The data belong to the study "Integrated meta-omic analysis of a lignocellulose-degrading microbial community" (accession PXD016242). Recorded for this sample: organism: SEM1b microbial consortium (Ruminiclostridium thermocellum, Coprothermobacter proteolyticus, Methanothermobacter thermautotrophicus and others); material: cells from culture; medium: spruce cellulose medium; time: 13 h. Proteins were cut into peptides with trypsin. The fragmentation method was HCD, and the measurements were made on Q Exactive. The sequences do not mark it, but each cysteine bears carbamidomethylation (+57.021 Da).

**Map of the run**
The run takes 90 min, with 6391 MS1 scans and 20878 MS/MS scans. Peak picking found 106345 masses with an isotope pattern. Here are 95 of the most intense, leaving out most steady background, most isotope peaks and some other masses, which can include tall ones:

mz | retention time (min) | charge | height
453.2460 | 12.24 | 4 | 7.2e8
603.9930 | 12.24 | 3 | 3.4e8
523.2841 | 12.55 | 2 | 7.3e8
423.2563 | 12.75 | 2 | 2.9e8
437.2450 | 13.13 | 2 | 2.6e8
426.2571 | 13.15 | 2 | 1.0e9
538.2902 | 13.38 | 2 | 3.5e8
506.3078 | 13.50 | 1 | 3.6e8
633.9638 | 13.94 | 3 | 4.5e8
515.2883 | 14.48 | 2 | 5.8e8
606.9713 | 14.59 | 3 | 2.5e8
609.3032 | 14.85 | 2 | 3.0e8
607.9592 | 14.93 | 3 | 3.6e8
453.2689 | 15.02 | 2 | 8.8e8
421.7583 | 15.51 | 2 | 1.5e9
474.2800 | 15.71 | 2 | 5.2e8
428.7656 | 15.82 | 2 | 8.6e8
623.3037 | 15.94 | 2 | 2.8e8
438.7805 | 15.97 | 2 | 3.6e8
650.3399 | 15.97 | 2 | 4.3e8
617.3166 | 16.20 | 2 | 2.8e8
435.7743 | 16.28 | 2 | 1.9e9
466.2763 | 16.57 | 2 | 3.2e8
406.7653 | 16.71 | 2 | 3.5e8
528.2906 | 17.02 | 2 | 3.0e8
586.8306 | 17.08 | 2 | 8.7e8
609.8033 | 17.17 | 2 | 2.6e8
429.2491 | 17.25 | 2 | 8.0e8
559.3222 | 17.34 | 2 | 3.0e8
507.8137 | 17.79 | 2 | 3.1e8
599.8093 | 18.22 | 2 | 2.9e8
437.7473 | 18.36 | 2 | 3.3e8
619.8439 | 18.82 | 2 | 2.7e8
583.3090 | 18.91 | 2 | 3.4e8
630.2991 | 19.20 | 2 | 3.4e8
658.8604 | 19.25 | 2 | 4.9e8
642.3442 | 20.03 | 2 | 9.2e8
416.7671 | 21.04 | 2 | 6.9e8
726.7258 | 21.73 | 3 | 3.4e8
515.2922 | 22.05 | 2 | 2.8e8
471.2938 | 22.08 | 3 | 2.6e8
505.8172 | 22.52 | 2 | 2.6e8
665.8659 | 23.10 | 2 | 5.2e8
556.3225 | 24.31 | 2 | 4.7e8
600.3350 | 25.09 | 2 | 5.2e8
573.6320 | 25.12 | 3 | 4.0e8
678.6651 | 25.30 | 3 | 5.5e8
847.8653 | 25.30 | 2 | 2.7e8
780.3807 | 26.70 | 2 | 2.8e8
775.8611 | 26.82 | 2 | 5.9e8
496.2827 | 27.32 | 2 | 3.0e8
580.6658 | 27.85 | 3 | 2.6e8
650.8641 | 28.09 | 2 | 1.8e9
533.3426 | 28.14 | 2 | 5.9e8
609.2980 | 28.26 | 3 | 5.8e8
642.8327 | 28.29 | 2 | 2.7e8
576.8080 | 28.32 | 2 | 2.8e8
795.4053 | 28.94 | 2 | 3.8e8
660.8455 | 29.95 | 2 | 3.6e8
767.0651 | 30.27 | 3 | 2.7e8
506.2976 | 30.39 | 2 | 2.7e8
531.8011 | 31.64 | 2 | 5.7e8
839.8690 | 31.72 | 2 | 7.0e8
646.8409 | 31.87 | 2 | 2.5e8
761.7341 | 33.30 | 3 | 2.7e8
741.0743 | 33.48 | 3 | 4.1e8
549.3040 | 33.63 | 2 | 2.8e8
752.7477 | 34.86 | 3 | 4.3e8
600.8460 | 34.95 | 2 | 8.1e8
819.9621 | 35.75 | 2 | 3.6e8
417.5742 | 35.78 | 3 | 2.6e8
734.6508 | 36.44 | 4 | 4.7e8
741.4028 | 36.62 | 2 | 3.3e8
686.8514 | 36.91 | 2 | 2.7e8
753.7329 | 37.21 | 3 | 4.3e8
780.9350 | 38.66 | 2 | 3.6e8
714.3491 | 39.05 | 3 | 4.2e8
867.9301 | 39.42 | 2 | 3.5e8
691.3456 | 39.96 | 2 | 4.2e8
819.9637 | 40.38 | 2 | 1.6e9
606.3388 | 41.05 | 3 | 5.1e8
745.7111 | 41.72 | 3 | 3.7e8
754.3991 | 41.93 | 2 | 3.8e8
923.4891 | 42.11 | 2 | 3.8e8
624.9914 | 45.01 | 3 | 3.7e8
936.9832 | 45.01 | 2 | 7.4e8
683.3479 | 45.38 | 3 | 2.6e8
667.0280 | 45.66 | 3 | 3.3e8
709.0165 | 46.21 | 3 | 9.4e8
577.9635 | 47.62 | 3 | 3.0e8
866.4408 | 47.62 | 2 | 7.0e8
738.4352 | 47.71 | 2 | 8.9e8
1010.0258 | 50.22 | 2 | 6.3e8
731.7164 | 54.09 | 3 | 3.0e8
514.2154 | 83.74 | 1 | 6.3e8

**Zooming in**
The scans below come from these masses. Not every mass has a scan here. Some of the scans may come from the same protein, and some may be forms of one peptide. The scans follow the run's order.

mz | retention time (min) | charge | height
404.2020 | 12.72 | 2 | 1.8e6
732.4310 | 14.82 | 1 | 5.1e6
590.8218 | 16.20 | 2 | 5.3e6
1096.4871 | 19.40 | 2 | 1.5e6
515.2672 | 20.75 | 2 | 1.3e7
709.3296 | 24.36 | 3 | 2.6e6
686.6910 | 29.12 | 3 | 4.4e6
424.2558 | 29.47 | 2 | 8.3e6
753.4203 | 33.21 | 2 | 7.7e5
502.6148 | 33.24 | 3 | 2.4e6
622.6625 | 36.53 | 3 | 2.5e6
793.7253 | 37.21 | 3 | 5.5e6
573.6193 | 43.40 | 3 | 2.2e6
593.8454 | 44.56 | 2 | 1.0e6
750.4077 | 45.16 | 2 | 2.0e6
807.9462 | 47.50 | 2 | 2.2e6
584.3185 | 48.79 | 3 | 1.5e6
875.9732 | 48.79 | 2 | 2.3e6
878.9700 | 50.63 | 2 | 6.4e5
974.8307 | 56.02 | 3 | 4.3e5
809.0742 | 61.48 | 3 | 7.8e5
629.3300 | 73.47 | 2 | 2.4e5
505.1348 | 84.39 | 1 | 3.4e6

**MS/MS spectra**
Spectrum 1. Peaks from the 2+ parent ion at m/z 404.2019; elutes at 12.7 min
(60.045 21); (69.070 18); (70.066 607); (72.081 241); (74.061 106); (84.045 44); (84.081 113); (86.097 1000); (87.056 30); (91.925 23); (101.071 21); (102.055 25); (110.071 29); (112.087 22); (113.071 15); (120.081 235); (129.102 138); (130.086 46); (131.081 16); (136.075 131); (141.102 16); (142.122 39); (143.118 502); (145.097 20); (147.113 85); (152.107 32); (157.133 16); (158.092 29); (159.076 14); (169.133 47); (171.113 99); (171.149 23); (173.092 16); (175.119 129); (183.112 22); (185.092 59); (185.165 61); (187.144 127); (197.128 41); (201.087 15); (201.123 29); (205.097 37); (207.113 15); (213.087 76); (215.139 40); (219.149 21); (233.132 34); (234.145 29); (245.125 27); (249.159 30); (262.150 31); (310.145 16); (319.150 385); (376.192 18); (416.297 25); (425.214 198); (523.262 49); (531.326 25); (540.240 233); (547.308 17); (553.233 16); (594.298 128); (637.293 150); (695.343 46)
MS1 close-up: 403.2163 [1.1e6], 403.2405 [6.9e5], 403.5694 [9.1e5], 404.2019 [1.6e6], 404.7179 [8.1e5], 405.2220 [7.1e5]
Sequence: GLPDYSR
Conf.: 0.98
Runners-up: n/a
Peak identities:
60.045	immonium S
70.066	immonium P
86.097	immonium L/I
112.087	immonium R-NH3
136.075	immonium Y
143.118	a2
158.092	y1-NH3
171.113	b2
175.119	y1
185.092	internal-PD-CO
213.087	internal-PD
245.125	y2-NH3
262.150	y2
310.145	y5-H2O++
319.150	y5++
425.214	y3
540.240	y4
637.293	y5

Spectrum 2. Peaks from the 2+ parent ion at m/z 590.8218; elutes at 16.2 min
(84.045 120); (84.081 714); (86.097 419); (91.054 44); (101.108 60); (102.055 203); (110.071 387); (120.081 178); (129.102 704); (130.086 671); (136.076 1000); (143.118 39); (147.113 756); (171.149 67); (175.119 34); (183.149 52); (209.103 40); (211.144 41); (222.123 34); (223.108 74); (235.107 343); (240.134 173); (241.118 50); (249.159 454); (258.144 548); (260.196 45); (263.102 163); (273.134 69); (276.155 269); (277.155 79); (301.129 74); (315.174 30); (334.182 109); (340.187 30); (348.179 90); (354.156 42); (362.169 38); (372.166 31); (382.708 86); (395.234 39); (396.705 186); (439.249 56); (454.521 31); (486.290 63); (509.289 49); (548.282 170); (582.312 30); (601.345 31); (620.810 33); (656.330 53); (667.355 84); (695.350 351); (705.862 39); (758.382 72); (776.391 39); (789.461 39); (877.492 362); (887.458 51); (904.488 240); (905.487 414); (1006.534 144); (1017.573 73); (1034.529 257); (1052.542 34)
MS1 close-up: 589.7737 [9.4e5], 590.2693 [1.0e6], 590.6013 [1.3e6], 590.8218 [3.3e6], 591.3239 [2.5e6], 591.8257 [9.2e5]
Sequence: YIDRFPIEK
Conf.: 0.99
Runners-up: n/a
Peak identities:
84.045	immonium E-H2O
84.081	immonium K-NH3
86.097	immonium L/I
101.108	immonium K
102.055	immonium E
120.081	immonium F
129.102	y1-H2O
130.086	y1-NH3
136.076	immonium Y
147.113	y1
183.149	internal-PI-CO
211.144	internal-PI
249.159	a2
258.144	y2-H2O
276.155	y2
277.155	b2
340.187	internal-PIE
348.179	b5++
395.234	y6++
396.705	b6++
486.290	y4
509.289	y8++
548.282	b4
582.312	p-NH3++
667.355	a5
695.350	b5
789.461	y6
877.492	a7
887.458	y7-NH3
904.488	y7
905.487	b7
1006.534	a8
1017.573	y8
1034.529	b8

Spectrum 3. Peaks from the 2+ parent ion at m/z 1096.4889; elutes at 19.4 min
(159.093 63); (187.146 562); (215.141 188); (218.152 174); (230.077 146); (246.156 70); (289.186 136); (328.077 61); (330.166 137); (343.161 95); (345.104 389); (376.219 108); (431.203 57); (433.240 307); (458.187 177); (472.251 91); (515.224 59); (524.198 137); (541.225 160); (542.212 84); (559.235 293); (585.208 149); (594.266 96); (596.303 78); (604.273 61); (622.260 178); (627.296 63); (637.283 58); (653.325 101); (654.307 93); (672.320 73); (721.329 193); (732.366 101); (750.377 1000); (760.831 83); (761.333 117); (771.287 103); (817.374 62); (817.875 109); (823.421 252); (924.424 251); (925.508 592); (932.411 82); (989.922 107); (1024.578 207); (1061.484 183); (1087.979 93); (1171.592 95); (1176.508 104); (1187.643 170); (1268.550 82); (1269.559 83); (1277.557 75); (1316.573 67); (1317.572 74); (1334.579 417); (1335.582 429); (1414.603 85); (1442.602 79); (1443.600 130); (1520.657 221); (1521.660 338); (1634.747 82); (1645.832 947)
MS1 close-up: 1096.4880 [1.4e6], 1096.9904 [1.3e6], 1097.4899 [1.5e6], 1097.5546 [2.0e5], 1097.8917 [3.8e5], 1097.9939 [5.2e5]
Sequence: unidentified

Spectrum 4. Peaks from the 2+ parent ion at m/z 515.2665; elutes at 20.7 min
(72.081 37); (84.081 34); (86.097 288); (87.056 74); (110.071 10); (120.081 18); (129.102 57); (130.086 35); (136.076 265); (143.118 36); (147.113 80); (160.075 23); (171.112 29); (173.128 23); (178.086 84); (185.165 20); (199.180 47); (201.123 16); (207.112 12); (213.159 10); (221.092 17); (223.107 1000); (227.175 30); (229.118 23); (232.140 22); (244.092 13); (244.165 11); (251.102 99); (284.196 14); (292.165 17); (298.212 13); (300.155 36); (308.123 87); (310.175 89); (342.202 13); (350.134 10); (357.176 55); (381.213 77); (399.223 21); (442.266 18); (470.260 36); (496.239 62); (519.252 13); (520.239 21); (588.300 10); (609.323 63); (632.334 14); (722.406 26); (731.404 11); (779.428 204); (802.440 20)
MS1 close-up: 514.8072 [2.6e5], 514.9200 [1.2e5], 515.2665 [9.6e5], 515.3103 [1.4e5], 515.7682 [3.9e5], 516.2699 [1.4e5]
Sequence: no confident match

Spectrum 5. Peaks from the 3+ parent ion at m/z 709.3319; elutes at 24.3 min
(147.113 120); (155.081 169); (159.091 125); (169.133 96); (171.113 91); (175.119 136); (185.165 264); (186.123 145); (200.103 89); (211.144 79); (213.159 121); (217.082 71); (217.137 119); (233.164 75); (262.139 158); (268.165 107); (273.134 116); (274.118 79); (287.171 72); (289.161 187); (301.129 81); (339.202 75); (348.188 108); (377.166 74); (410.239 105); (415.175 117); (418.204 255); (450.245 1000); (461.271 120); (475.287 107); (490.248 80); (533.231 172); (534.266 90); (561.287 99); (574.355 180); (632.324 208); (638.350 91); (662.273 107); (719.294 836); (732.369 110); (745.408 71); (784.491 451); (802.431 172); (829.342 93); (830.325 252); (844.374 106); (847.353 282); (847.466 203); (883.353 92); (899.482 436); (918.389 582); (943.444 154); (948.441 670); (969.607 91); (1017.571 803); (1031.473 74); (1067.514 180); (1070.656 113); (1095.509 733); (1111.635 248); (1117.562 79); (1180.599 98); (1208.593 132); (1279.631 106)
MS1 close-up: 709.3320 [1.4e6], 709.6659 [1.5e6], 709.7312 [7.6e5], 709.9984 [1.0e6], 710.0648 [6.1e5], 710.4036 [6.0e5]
Sequence: FADRLESEFIAQGEDENR
Conf.: 0.99
Runners-up: n/a
Peak identities:
175.119	y1
289.161	y2
415.175	y7-H2O++
418.204	y3
533.231	y4
662.273	y5
719.294	y6
732.369	b6
829.342	y7-H2O
830.325	y7-NH3
847.353	y7
918.389	y8
948.441	b8
1031.473	y9
1067.514	a9
1095.509	b9
1180.599	a10
1208.593	b10
1279.631	b11

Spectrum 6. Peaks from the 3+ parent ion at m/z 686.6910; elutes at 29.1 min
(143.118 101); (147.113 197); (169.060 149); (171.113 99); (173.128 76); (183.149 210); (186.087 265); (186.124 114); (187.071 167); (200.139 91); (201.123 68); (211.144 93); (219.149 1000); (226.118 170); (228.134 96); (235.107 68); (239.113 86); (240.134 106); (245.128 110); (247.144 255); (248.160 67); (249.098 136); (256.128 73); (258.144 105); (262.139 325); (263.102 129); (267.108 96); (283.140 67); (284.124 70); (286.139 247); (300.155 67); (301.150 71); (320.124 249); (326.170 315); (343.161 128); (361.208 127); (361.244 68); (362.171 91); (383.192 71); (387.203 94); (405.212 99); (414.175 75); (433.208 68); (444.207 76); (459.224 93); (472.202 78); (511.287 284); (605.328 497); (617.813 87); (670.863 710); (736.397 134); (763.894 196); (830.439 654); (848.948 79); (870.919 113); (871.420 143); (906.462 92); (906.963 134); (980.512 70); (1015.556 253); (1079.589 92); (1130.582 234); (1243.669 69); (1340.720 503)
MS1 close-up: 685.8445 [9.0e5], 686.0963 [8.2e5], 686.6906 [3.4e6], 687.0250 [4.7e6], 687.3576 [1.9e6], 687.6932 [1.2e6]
Sequence: VFDGLGEPLDGKPQPFVDK
Conf.: 0.99
Runners-up: n/a
Peak identities:
143.118	internal-GL-CO
147.113	y1
169.060	internal-GE-H2O
171.113	internal-GL
183.149	internal-PL-CO
186.124	internal-GK
187.071	internal-GE
211.144	internal-PL
219.149	a2
226.118	internal-PQ
228.134	internal-GLG
235.107	internal-FD-CO
245.128	internal-PF
247.144	b2
262.139	y2
263.102	internal-FD
284.124	internal-GEP
286.139	internal-DGL
300.155	internal-LGE
301.150	internal-DGK
320.124	internal-FDG
326.170	internal-PLD
343.161	internal-DGLG
361.208	y3
362.171	b3
383.192	internal-PLDG
433.208	internal-FDGL
459.224	internal-PFVD
511.287	internal-PLDGK
605.328	y5
670.863	y12++
763.894	y14++
830.439	y7
848.948	y16++
906.462	y17++
906.963	y17++ M+1
1015.556	y9
1130.582	y10
1243.669	y11
1340.720	y12

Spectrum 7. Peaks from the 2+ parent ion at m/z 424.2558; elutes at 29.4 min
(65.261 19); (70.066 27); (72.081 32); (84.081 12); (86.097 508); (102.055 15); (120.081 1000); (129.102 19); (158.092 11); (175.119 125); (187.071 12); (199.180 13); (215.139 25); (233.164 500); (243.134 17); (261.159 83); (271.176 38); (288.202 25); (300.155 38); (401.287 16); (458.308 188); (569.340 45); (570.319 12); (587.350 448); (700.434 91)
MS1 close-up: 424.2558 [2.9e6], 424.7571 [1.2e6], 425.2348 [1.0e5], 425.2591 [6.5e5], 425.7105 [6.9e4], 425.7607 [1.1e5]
Sequence: FLEGLIR
Conf.: 0.99
Runners-up: n/a
Peak identities:
86.097	immonium L/I
102.055	immonium E
120.081	immonium F
158.092	y1-NH3
175.119	y1
187.071	internal-EG
215.139	internal-LE-CO
233.164	a2
243.134	internal-LE
261.159	b2
271.176	y2-NH3
288.202	y2
300.155	internal-LEG
401.287	y3
458.308	y4
569.340	y5-H2O
570.319	y5-NH3
587.350	y5
700.434	y6

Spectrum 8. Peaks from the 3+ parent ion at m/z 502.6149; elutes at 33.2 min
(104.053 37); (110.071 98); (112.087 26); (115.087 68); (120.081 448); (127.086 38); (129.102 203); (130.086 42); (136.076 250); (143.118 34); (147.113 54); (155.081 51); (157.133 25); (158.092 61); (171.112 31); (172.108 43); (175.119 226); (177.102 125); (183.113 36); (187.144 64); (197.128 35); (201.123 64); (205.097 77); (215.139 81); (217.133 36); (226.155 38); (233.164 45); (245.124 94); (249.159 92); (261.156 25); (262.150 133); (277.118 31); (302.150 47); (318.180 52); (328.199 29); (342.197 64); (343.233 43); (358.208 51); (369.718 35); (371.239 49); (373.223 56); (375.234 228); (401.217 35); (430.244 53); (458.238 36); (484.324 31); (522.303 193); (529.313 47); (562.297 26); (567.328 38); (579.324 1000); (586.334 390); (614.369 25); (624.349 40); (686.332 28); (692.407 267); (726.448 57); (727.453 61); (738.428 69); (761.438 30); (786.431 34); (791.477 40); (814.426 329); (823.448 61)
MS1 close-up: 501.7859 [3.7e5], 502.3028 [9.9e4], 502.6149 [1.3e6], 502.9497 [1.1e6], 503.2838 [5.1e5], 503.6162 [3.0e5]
Sequence: KPFGVGPMIGFLSR
Conf.: 0.99
Runners-up: n/a
Peak identities:
104.053	immonium M
112.087	immonium R-NH3
120.081	immonium F
127.086	internal-GP-CO
143.118	internal-IG-CO
155.081	internal-GP
158.092	y1-NH3
171.112	internal-IG
175.119	y1
177.102	internal-FG-CO
183.113	internal-LS-H2O
201.123	internal-LS
205.097	internal-FG
226.155	b2
245.124	y2-NH3
262.150	y2
302.150	internal-PFG
318.180	internal-IGF
342.197	b7++
358.208	y3-NH3
373.223	b3
375.234	y3
401.217	internal-PFGV
430.244	b4
458.238	internal-PFGVG
522.303	y4
529.313	b5
562.297	y5-NH3
579.324	y5
586.334	b6
692.407	y6
786.431	a8
814.426	b8
823.448	y7

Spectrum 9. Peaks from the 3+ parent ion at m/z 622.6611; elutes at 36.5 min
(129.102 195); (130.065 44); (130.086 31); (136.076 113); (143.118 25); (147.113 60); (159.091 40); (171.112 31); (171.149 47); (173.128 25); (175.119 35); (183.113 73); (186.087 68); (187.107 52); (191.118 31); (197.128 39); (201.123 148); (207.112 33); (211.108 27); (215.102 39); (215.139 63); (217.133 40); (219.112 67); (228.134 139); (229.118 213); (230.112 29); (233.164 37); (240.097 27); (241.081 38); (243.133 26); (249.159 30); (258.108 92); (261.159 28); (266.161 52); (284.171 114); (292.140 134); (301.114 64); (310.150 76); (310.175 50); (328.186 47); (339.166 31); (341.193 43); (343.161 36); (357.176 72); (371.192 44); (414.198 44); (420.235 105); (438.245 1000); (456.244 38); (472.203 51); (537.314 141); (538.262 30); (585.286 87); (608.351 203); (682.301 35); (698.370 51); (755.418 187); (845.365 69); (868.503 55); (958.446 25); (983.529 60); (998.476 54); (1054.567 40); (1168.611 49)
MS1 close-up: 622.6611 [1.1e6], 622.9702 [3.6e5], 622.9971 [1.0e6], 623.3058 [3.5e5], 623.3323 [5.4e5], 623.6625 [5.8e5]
Sequence: LDVQEINADLFAVPGHK
Conf.: 0.99
Runners-up: n/a
Peak identities:
129.102	y1-H2O
130.086	y1-NH3
143.118	internal-AV-CO
147.113	y1
171.112	internal-AV
186.087	internal-NA
187.107	internal-DV-CO
191.118	internal-FA-CO
197.128	internal-VP
201.123	a2
211.108	b2-H2O
215.102	internal-DV
215.139	internal-EI-CO
219.112	internal-FA
228.134	internal-VQ
229.118	b2
230.112	internal-QE-CO
233.164	internal-LF-CO
240.097	internal-QE-H2O
243.133	internal-EI
258.108	internal-QE
261.159	internal-LF
266.161	y2-H2O
284.171	y2
292.140	internal-PGH
301.114	internal-NAD
310.175	b3-H2O
328.186	b3
339.166	internal-VQE-H2O
341.193	y3
343.161	internal-DVQ
357.176	internal-VQE
371.192	internal-QEI
414.198	internal-INAD
420.235	y4-H2O
438.245	y4
456.244	b4
472.203	internal-DVQE
537.314	y5
585.286	b5
608.351	y6
698.370	b6
755.418	y7
868.503	y8
983.529	y9
998.476	b9
1054.567	y10
1168.611	y11

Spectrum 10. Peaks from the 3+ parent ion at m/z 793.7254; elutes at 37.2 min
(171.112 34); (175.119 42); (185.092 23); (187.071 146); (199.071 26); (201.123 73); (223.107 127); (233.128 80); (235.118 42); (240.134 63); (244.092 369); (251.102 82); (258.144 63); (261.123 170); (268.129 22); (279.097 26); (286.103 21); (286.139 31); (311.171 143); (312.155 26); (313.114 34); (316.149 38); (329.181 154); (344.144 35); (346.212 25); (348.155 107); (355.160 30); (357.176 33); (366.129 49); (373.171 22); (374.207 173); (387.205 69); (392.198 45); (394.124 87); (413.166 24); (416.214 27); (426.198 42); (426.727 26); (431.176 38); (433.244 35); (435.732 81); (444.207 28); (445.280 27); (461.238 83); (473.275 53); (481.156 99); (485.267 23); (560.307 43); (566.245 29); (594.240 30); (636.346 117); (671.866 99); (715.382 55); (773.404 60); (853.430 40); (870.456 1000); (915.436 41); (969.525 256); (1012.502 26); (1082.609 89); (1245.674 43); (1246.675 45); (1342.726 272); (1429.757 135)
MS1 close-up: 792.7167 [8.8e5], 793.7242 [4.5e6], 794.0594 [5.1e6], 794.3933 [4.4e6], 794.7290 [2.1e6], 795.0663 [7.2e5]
Sequence: ADGLSYDDISPYIVPHGYQIR
Conf.: 0.99
Runners-up: n/a
Peak identities:
171.112	internal-GL
175.119	y1
185.092	internal-SP
187.071	b2
201.123	internal-LS
223.107	internal-SY-CO
233.128	internal-PY-CO
235.118	internal-PH
240.134	internal-GLS-H2O
244.092	b3
251.102	internal-SY
258.144	internal-GLS
261.123	internal-PY
279.097	internal-YD
286.139	internal-DGL
316.149	internal-DIS
329.181	a4
344.144	internal-DDI
348.155	internal-SPY
357.176	b4
366.129	internal-SYD
373.171	internal-DGLS
374.207	internal-PYI
387.205	y6++
394.124	internal-YDD
416.214	a5
426.198	b5-H2O
431.176	internal-DDIS
435.732	y7++
444.207	b5
461.238	internal-ISPY
473.275	internal-PYIV
481.156	internal-SYDD
485.267	y8++
636.346	y5
671.866	y11++
715.382	y12++
773.404	y6
853.430	y7-NH3
870.456	y7
969.525	y8
1082.609	y9
1245.674	y10
1246.675	y10 M+1
1342.726	y11
1429.757	y12

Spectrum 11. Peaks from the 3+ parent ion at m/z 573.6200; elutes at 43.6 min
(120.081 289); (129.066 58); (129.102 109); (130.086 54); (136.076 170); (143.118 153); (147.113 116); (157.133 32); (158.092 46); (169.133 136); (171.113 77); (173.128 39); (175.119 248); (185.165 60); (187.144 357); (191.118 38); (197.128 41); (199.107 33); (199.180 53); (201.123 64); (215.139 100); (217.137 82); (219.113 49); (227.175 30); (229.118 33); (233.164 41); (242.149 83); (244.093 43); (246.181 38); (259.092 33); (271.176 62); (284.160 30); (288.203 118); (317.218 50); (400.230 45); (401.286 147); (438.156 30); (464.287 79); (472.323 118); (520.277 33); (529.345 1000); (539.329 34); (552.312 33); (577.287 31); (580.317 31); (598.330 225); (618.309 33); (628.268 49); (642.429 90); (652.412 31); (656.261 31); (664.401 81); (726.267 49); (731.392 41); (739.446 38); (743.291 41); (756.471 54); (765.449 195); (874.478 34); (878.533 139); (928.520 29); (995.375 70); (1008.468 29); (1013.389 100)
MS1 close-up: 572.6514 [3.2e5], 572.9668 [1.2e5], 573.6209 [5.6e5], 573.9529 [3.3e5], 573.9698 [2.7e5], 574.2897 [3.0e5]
Sequence: unknown
Several fragments fit a peptide of similar m/z: GAEDNGQAVITSLFAVK (3+), giving b2 129.066, y1 147.113, y2 246.181, y3 317.218, y4 464.287, y6 664.401, b8 743.291, y7 765.449, y8 878.533

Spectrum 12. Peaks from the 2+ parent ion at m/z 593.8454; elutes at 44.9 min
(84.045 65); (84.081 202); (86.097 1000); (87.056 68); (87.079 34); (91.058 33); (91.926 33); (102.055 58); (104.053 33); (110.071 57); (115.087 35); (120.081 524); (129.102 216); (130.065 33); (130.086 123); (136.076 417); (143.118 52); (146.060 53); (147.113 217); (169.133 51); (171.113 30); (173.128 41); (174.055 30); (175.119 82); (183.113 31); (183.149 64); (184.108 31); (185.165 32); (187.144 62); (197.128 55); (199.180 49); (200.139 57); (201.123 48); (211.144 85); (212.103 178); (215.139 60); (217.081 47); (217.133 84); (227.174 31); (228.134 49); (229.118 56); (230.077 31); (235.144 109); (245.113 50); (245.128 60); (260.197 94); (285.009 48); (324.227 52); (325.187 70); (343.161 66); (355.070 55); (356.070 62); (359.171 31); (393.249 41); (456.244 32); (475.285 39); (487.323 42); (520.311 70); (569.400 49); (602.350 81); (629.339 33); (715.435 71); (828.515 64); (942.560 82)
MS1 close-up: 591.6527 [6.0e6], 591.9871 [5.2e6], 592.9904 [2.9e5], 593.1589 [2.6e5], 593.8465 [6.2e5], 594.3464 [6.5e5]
Sequence: FPNLIDNILK
Conf.: 0.99
Runners-up: n/a
Peak identities:
84.081	immonium K-NH3
86.097	immonium L/I
87.056	immonium N
120.081	immonium F
129.102	y1-H2O
130.086	y1-NH3
147.113	y1
184.108	internal-PN-CO
199.180	internal-LI-CO
200.139	internal-NL-CO
201.123	internal-ID-CO
212.103	internal-PN
217.133	a2
227.174	internal-LI
228.134	internal-NL
229.118	internal-ID
230.077	internal-DN
245.128	b2
260.197	y2
325.187	internal-PNL
343.161	internal-IDN
359.171	b3
456.244	internal-NLID
487.323	y4
520.311	y9++
602.350	y5
715.435	y6
828.515	y7
942.560	y8

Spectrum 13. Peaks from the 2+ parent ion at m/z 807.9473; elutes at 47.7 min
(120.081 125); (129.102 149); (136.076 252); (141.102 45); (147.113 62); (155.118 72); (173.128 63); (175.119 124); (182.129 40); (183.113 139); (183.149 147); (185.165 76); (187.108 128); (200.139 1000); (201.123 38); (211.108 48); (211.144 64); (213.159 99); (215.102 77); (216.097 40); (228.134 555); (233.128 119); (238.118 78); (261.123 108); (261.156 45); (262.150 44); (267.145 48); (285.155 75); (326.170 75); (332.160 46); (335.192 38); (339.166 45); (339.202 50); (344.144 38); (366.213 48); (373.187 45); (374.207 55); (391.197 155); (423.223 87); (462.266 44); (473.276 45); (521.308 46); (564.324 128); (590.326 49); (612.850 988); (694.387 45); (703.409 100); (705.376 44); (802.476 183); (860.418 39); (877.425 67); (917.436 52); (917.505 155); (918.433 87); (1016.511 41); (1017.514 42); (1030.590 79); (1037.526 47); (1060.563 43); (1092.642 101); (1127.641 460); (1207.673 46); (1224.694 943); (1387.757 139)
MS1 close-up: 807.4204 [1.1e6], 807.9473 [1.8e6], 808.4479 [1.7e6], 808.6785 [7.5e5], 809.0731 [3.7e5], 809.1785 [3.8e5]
Sequence: NIYPPIDVLQSLSR
Conf.: 0.99
Runners-up: n/a
Peak identities:
136.076	immonium Y
173.128	internal-SL-CO
175.119	y1
183.113	internal-SL-H2O
183.149	internal-PI-CO
185.165	internal-VL-CO
187.108	internal-DV-CO
200.139	a2
201.123	internal-SL
211.108	b2-NH3
211.144	internal-PI
213.159	internal-VL
215.102	internal-DV
216.097	internal-QS
228.134	b2
233.128	internal-YP-CO
261.123	internal-YP
262.150	y2
326.170	internal-PID
373.187	b3-H2O
374.207	internal-IYP
391.197	b3
423.223	internal-PPID
462.266	y4
564.324	y10++
590.326	y5
612.850	y11++
694.387	y12++
703.409	y6
802.476	y7
917.505	y8
1030.590	y9
1127.641	y10
1207.673	y11-NH3
1224.694	y11
1387.757	y12
Likely interfering peptide: QVGAFLADFPGTVVVGGGDTANAVR (3+), giving b3 285.155, y9 860.418, y10 917.436, y11 1016.511

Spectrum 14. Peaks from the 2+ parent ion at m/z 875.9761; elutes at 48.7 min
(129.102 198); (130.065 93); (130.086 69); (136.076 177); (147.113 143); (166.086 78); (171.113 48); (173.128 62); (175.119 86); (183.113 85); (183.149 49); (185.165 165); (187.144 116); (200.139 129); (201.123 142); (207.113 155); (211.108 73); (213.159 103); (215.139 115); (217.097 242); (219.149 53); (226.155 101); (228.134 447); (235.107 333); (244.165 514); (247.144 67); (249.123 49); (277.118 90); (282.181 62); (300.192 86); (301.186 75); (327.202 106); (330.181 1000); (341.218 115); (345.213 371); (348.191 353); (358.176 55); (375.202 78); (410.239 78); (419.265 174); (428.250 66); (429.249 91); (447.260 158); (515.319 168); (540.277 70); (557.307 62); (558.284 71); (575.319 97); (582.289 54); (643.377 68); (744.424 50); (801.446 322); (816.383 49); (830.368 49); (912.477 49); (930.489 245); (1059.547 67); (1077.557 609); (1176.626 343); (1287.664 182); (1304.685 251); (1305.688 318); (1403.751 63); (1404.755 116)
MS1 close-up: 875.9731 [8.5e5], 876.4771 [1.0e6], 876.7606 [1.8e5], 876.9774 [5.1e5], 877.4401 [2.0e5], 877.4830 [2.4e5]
Sequence: FSLVQVFEGTQGLTPK
Conf.: 0.99
Runners-up: n/a
Peak identities:
129.102	y1-H2O
130.086	y1-NH3
147.113	y1
171.113	internal-GL
173.128	internal-SL-CO
183.113	internal-SL-H2O
185.165	internal-LV-CO
187.144	internal-LT-CO
200.139	internal-VQ-CO
201.123	internal-SL
207.113	a2
213.159	internal-LV
215.139	internal-LT
217.097	b2-H2O
219.149	internal-VF-CO
226.155	y2-H2O
228.134	internal-VQ
235.107	b2
244.165	y2
247.144	internal-VF
249.123	internal-FE-CO
277.118	internal-FE
282.181	internal-SLV-H2O
300.192	internal-SLV
327.202	y3-H2O
330.181	b3-H2O
341.218	internal-LVQ
345.213	y3
348.191	b3
375.202	internal-QVF
419.265	a4
428.250	internal-SLVQ
429.249	b4-H2O
447.260	b4
515.319	y5
557.307	b5-H2O
575.319	b5
643.377	y6
744.424	y7
801.446	y8
912.477	y9-H2O
930.489	y9
1059.547	y10-H2O
1077.557	y10
1176.626	y11
1287.664	y12-NH3
1304.685	y12
1305.688	y12 M+1
1403.751	y13

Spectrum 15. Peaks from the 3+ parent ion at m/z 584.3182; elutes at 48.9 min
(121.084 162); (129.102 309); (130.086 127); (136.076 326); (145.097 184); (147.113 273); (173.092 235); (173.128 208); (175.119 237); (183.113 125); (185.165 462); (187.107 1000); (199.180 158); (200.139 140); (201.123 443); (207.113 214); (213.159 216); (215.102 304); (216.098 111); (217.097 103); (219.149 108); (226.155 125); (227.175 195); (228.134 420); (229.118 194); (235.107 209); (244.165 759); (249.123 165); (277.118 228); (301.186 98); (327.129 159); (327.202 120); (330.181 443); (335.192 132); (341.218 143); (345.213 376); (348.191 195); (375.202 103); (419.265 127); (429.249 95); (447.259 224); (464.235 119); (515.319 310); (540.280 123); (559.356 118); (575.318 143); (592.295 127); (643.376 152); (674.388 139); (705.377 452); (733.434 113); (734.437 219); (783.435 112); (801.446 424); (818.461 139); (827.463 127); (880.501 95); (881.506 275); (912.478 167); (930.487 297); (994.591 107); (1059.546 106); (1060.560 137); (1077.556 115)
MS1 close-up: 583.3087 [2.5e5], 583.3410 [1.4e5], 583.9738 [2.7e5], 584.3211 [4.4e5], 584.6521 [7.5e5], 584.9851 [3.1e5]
Same neutral mass as scan 14, in a different charge state and at about the same time. The peaks in common include that scan's y1, y2, y3, y5, y6, y8, y9 and y10.
Sequence: FSLVQVFEGTQGLTPK
Conf.: 0.99
Runners-up: n/a
Peak identities:
129.102	y1-H2O
130.086	y1-NH3
147.113	y1
207.113	a2
217.097	b2-H2O
226.155	y2-H2O
235.107	b2
244.165	y2
327.202	y3-H2O
330.181	b3-H2O
341.218	internal-LVQ
345.213	y3
348.191	b3
375.202	internal-QVF
419.265	a4
429.249	b4-H2O
447.259	b4
515.319	y5
575.318	b5
643.376	y6
674.388	b6
783.435	y8-H2O
801.446	y8
912.478	y9-H2O
930.487	y9
1059.546	y10-H2O
1077.556	y10

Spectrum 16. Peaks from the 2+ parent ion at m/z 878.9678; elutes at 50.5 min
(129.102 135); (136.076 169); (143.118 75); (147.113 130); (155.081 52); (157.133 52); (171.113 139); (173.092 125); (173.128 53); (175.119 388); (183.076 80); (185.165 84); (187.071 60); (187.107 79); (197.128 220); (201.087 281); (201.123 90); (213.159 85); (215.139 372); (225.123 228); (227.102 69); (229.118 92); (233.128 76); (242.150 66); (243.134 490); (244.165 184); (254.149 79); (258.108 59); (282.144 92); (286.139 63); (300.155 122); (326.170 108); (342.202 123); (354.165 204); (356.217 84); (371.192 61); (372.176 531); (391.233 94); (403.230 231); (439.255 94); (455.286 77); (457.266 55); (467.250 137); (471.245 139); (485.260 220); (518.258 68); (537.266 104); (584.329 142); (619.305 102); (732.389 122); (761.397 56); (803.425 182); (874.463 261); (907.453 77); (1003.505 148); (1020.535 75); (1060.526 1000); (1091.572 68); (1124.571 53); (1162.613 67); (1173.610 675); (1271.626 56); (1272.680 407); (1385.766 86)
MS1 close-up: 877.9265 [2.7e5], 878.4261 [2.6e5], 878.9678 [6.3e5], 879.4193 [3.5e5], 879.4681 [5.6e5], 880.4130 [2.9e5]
Sequence: ELEIVLGEAALTDLDR
Conf.: 0.99
Runners-up: n/a
Peak identities:
143.118	internal-LG-CO
171.113	internal-LG
173.092	internal-EA-CO
175.119	y1
183.076	internal-EA-H2O
185.165	internal-IV-CO
187.071	internal-GE
201.087	internal-EA
201.123	internal-DL-CO
213.159	internal-IV
215.139	a2
225.123	b2-H2O
229.118	internal-DL
243.134	b2
258.108	internal-GEA
282.144	internal-LGE-H2O
300.155	internal-LGE
342.202	internal-EIV
354.165	b3-H2O
356.217	internal-LEI
371.192	internal-LGEA
372.176	b3
403.230	y3
455.286	internal-LEIV
457.266	a4
467.250	b4-H2O
485.260	b4
518.258	y4
584.329	b5
619.305	y5
732.389	y6
803.425	y7
874.463	y8
1003.505	y9
1060.526	y10
1173.610	y11
1272.680	y12
1385.766	y13

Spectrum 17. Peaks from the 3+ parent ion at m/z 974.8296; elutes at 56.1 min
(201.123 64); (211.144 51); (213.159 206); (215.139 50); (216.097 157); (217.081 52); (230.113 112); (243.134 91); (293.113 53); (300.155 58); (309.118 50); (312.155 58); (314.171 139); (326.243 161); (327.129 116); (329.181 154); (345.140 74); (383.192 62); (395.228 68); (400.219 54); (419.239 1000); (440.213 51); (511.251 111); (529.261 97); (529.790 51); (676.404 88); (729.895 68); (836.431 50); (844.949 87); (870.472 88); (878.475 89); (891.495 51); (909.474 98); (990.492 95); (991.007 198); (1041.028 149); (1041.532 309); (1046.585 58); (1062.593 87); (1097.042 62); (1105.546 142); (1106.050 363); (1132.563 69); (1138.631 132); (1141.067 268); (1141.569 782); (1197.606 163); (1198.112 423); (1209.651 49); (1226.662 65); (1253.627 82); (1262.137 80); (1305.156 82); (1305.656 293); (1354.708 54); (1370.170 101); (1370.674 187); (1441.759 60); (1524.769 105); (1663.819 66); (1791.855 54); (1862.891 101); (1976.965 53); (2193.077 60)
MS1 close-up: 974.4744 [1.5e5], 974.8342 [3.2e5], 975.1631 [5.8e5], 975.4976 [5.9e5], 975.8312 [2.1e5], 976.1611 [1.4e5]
Sequence: ALESQLAETYEMVSQIAPASIRDPFR
Conf.: 0.90
Runners-up: n/a
Peak identities:
314.171	b3
327.129	internal-ESQ-H2O
329.181	internal-SQL
345.140	internal-ESQ
383.192	b4-H2O
400.219	internal-SQLA
419.239	y3
511.251	b5-H2O
529.261	b5
529.790	y9++
1041.028	y18++
1041.532	y18++ M+1
1097.042	y19-NH3++
1105.546	y19++
1106.050	y19++ M+1
1132.563	y20-NH3++
1141.067	y20++
1197.606	y21++
1198.112	y21++ M+1
1305.156	y23++
2193.077	y19-NH3

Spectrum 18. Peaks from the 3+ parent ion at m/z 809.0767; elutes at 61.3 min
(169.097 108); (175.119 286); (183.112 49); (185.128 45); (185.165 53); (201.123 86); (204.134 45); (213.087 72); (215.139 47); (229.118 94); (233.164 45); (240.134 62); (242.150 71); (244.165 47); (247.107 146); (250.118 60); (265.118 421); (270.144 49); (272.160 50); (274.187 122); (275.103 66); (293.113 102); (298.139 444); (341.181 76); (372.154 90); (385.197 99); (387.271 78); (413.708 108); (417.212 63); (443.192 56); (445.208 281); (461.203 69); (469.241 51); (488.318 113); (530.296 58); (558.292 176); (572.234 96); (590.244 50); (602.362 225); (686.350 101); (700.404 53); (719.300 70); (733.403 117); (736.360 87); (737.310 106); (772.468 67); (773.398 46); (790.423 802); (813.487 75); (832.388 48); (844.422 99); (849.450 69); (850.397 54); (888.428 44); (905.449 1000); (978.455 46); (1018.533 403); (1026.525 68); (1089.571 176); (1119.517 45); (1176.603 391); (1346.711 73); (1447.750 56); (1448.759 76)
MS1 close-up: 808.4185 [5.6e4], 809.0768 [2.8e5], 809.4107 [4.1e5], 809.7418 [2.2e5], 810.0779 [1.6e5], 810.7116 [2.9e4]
Sequence: EYPAEFIQTGISAIDGMNTLVR
Conf.: 0.99
Runners-up: n/a
Peak identities:
169.097	internal-PA
175.119	y1
183.112	internal-IS-H2O
185.128	internal-AI
201.123	internal-IS
215.139	internal-TL
229.118	internal-ID
242.150	internal-IQ
265.118	a2
272.160	internal-TGI
274.187	y2
275.103	b2-H2O
293.113	b2
298.139	internal-PAE
372.154	b3-H2O
387.271	y3
443.192	b4-H2O
445.208	internal-PAEF
461.203	b4
488.318	y4
558.292	internal-PAEFI
572.234	b5-H2O
590.244	b5
602.362	y5
686.350	internal-PAEFIQ
719.300	b6-H2O
733.403	y6
737.310	b6
773.398	y7-NH3
790.423	y7
832.388	b7-H2O
850.397	b7
888.428	y8-NH3
905.449	y8
978.455	b8
1018.533	y9
1089.571	y10
1176.603	y11
1346.711	y13
1447.750	y14
1448.759	y14 M+1

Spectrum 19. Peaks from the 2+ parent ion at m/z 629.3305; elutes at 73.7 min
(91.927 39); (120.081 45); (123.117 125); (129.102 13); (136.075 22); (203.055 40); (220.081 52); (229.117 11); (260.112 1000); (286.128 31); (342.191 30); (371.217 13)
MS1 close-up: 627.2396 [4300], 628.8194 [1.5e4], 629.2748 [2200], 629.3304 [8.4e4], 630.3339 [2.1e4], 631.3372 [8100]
Sequence: no peptide assigned

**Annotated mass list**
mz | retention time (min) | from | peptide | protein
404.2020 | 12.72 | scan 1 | GLPDYSR | a variant or close relative of atpC
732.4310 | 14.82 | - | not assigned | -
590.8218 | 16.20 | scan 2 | YIDRFPIEK | atpC
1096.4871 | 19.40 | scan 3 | not assigned | -
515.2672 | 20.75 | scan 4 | not assigned | -
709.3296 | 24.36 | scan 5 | FADRLESEFIAQGEDENR | atpB
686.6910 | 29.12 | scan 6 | VFDGLGEPLDGKPQPFVDK | atpB
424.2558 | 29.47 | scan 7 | FLEGLIR | atpC
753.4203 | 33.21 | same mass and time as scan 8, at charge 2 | KPFGVGPMIGFLSR | atpC
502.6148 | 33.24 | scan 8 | KPFGVGPMIGFLSR | atpC
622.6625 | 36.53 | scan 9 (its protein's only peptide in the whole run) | LDVQEINADLFAVPGHK | cysteine desulfurase (A3DD61) (rests on one peptide)
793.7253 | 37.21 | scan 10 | ADGLSYDDISPYIVPHGYQIR | atpC
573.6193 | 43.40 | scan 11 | not assigned | -
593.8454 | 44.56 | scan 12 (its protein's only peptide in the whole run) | FPNLIDNILK | Fe-S cluster domain protein (A3DC94) (rests on one peptide)
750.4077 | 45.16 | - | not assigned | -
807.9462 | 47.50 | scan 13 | NIYPPIDVLQSLSR | atpB
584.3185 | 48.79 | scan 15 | FSLVQVFEGTQGLTPK | atpB
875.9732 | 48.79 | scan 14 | FSLVQVFEGTQGLTPK | atpB
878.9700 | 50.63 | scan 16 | ELEIVLGEAALTDLDR | atpB
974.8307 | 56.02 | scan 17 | ALESQLAETYEMVSQIAPASIRDPFR | atpC
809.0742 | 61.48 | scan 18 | EYPAEFIQTGISAIDGMNTLVR | atpB
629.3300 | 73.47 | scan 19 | not assigned | -
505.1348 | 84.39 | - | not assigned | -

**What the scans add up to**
- Scans 1, 2, 7, 8, 10 and 17: 6 peptides of A-type ATP synthase subunit C (atpC, O27038, Methanothermobacter thermautotrophicus) or of its close relatives.
- Scans 5, 6, 13, 14, 15, 16 and 18: 6 peptides of V-type ATP synthase beta chain (atpB, B5Y8B6, Coprothermobacter proteolyticus). These scans cover residues 50-65, 88-106, 121-142, 336-349, 383-398 and 403-420 of its 458 residues.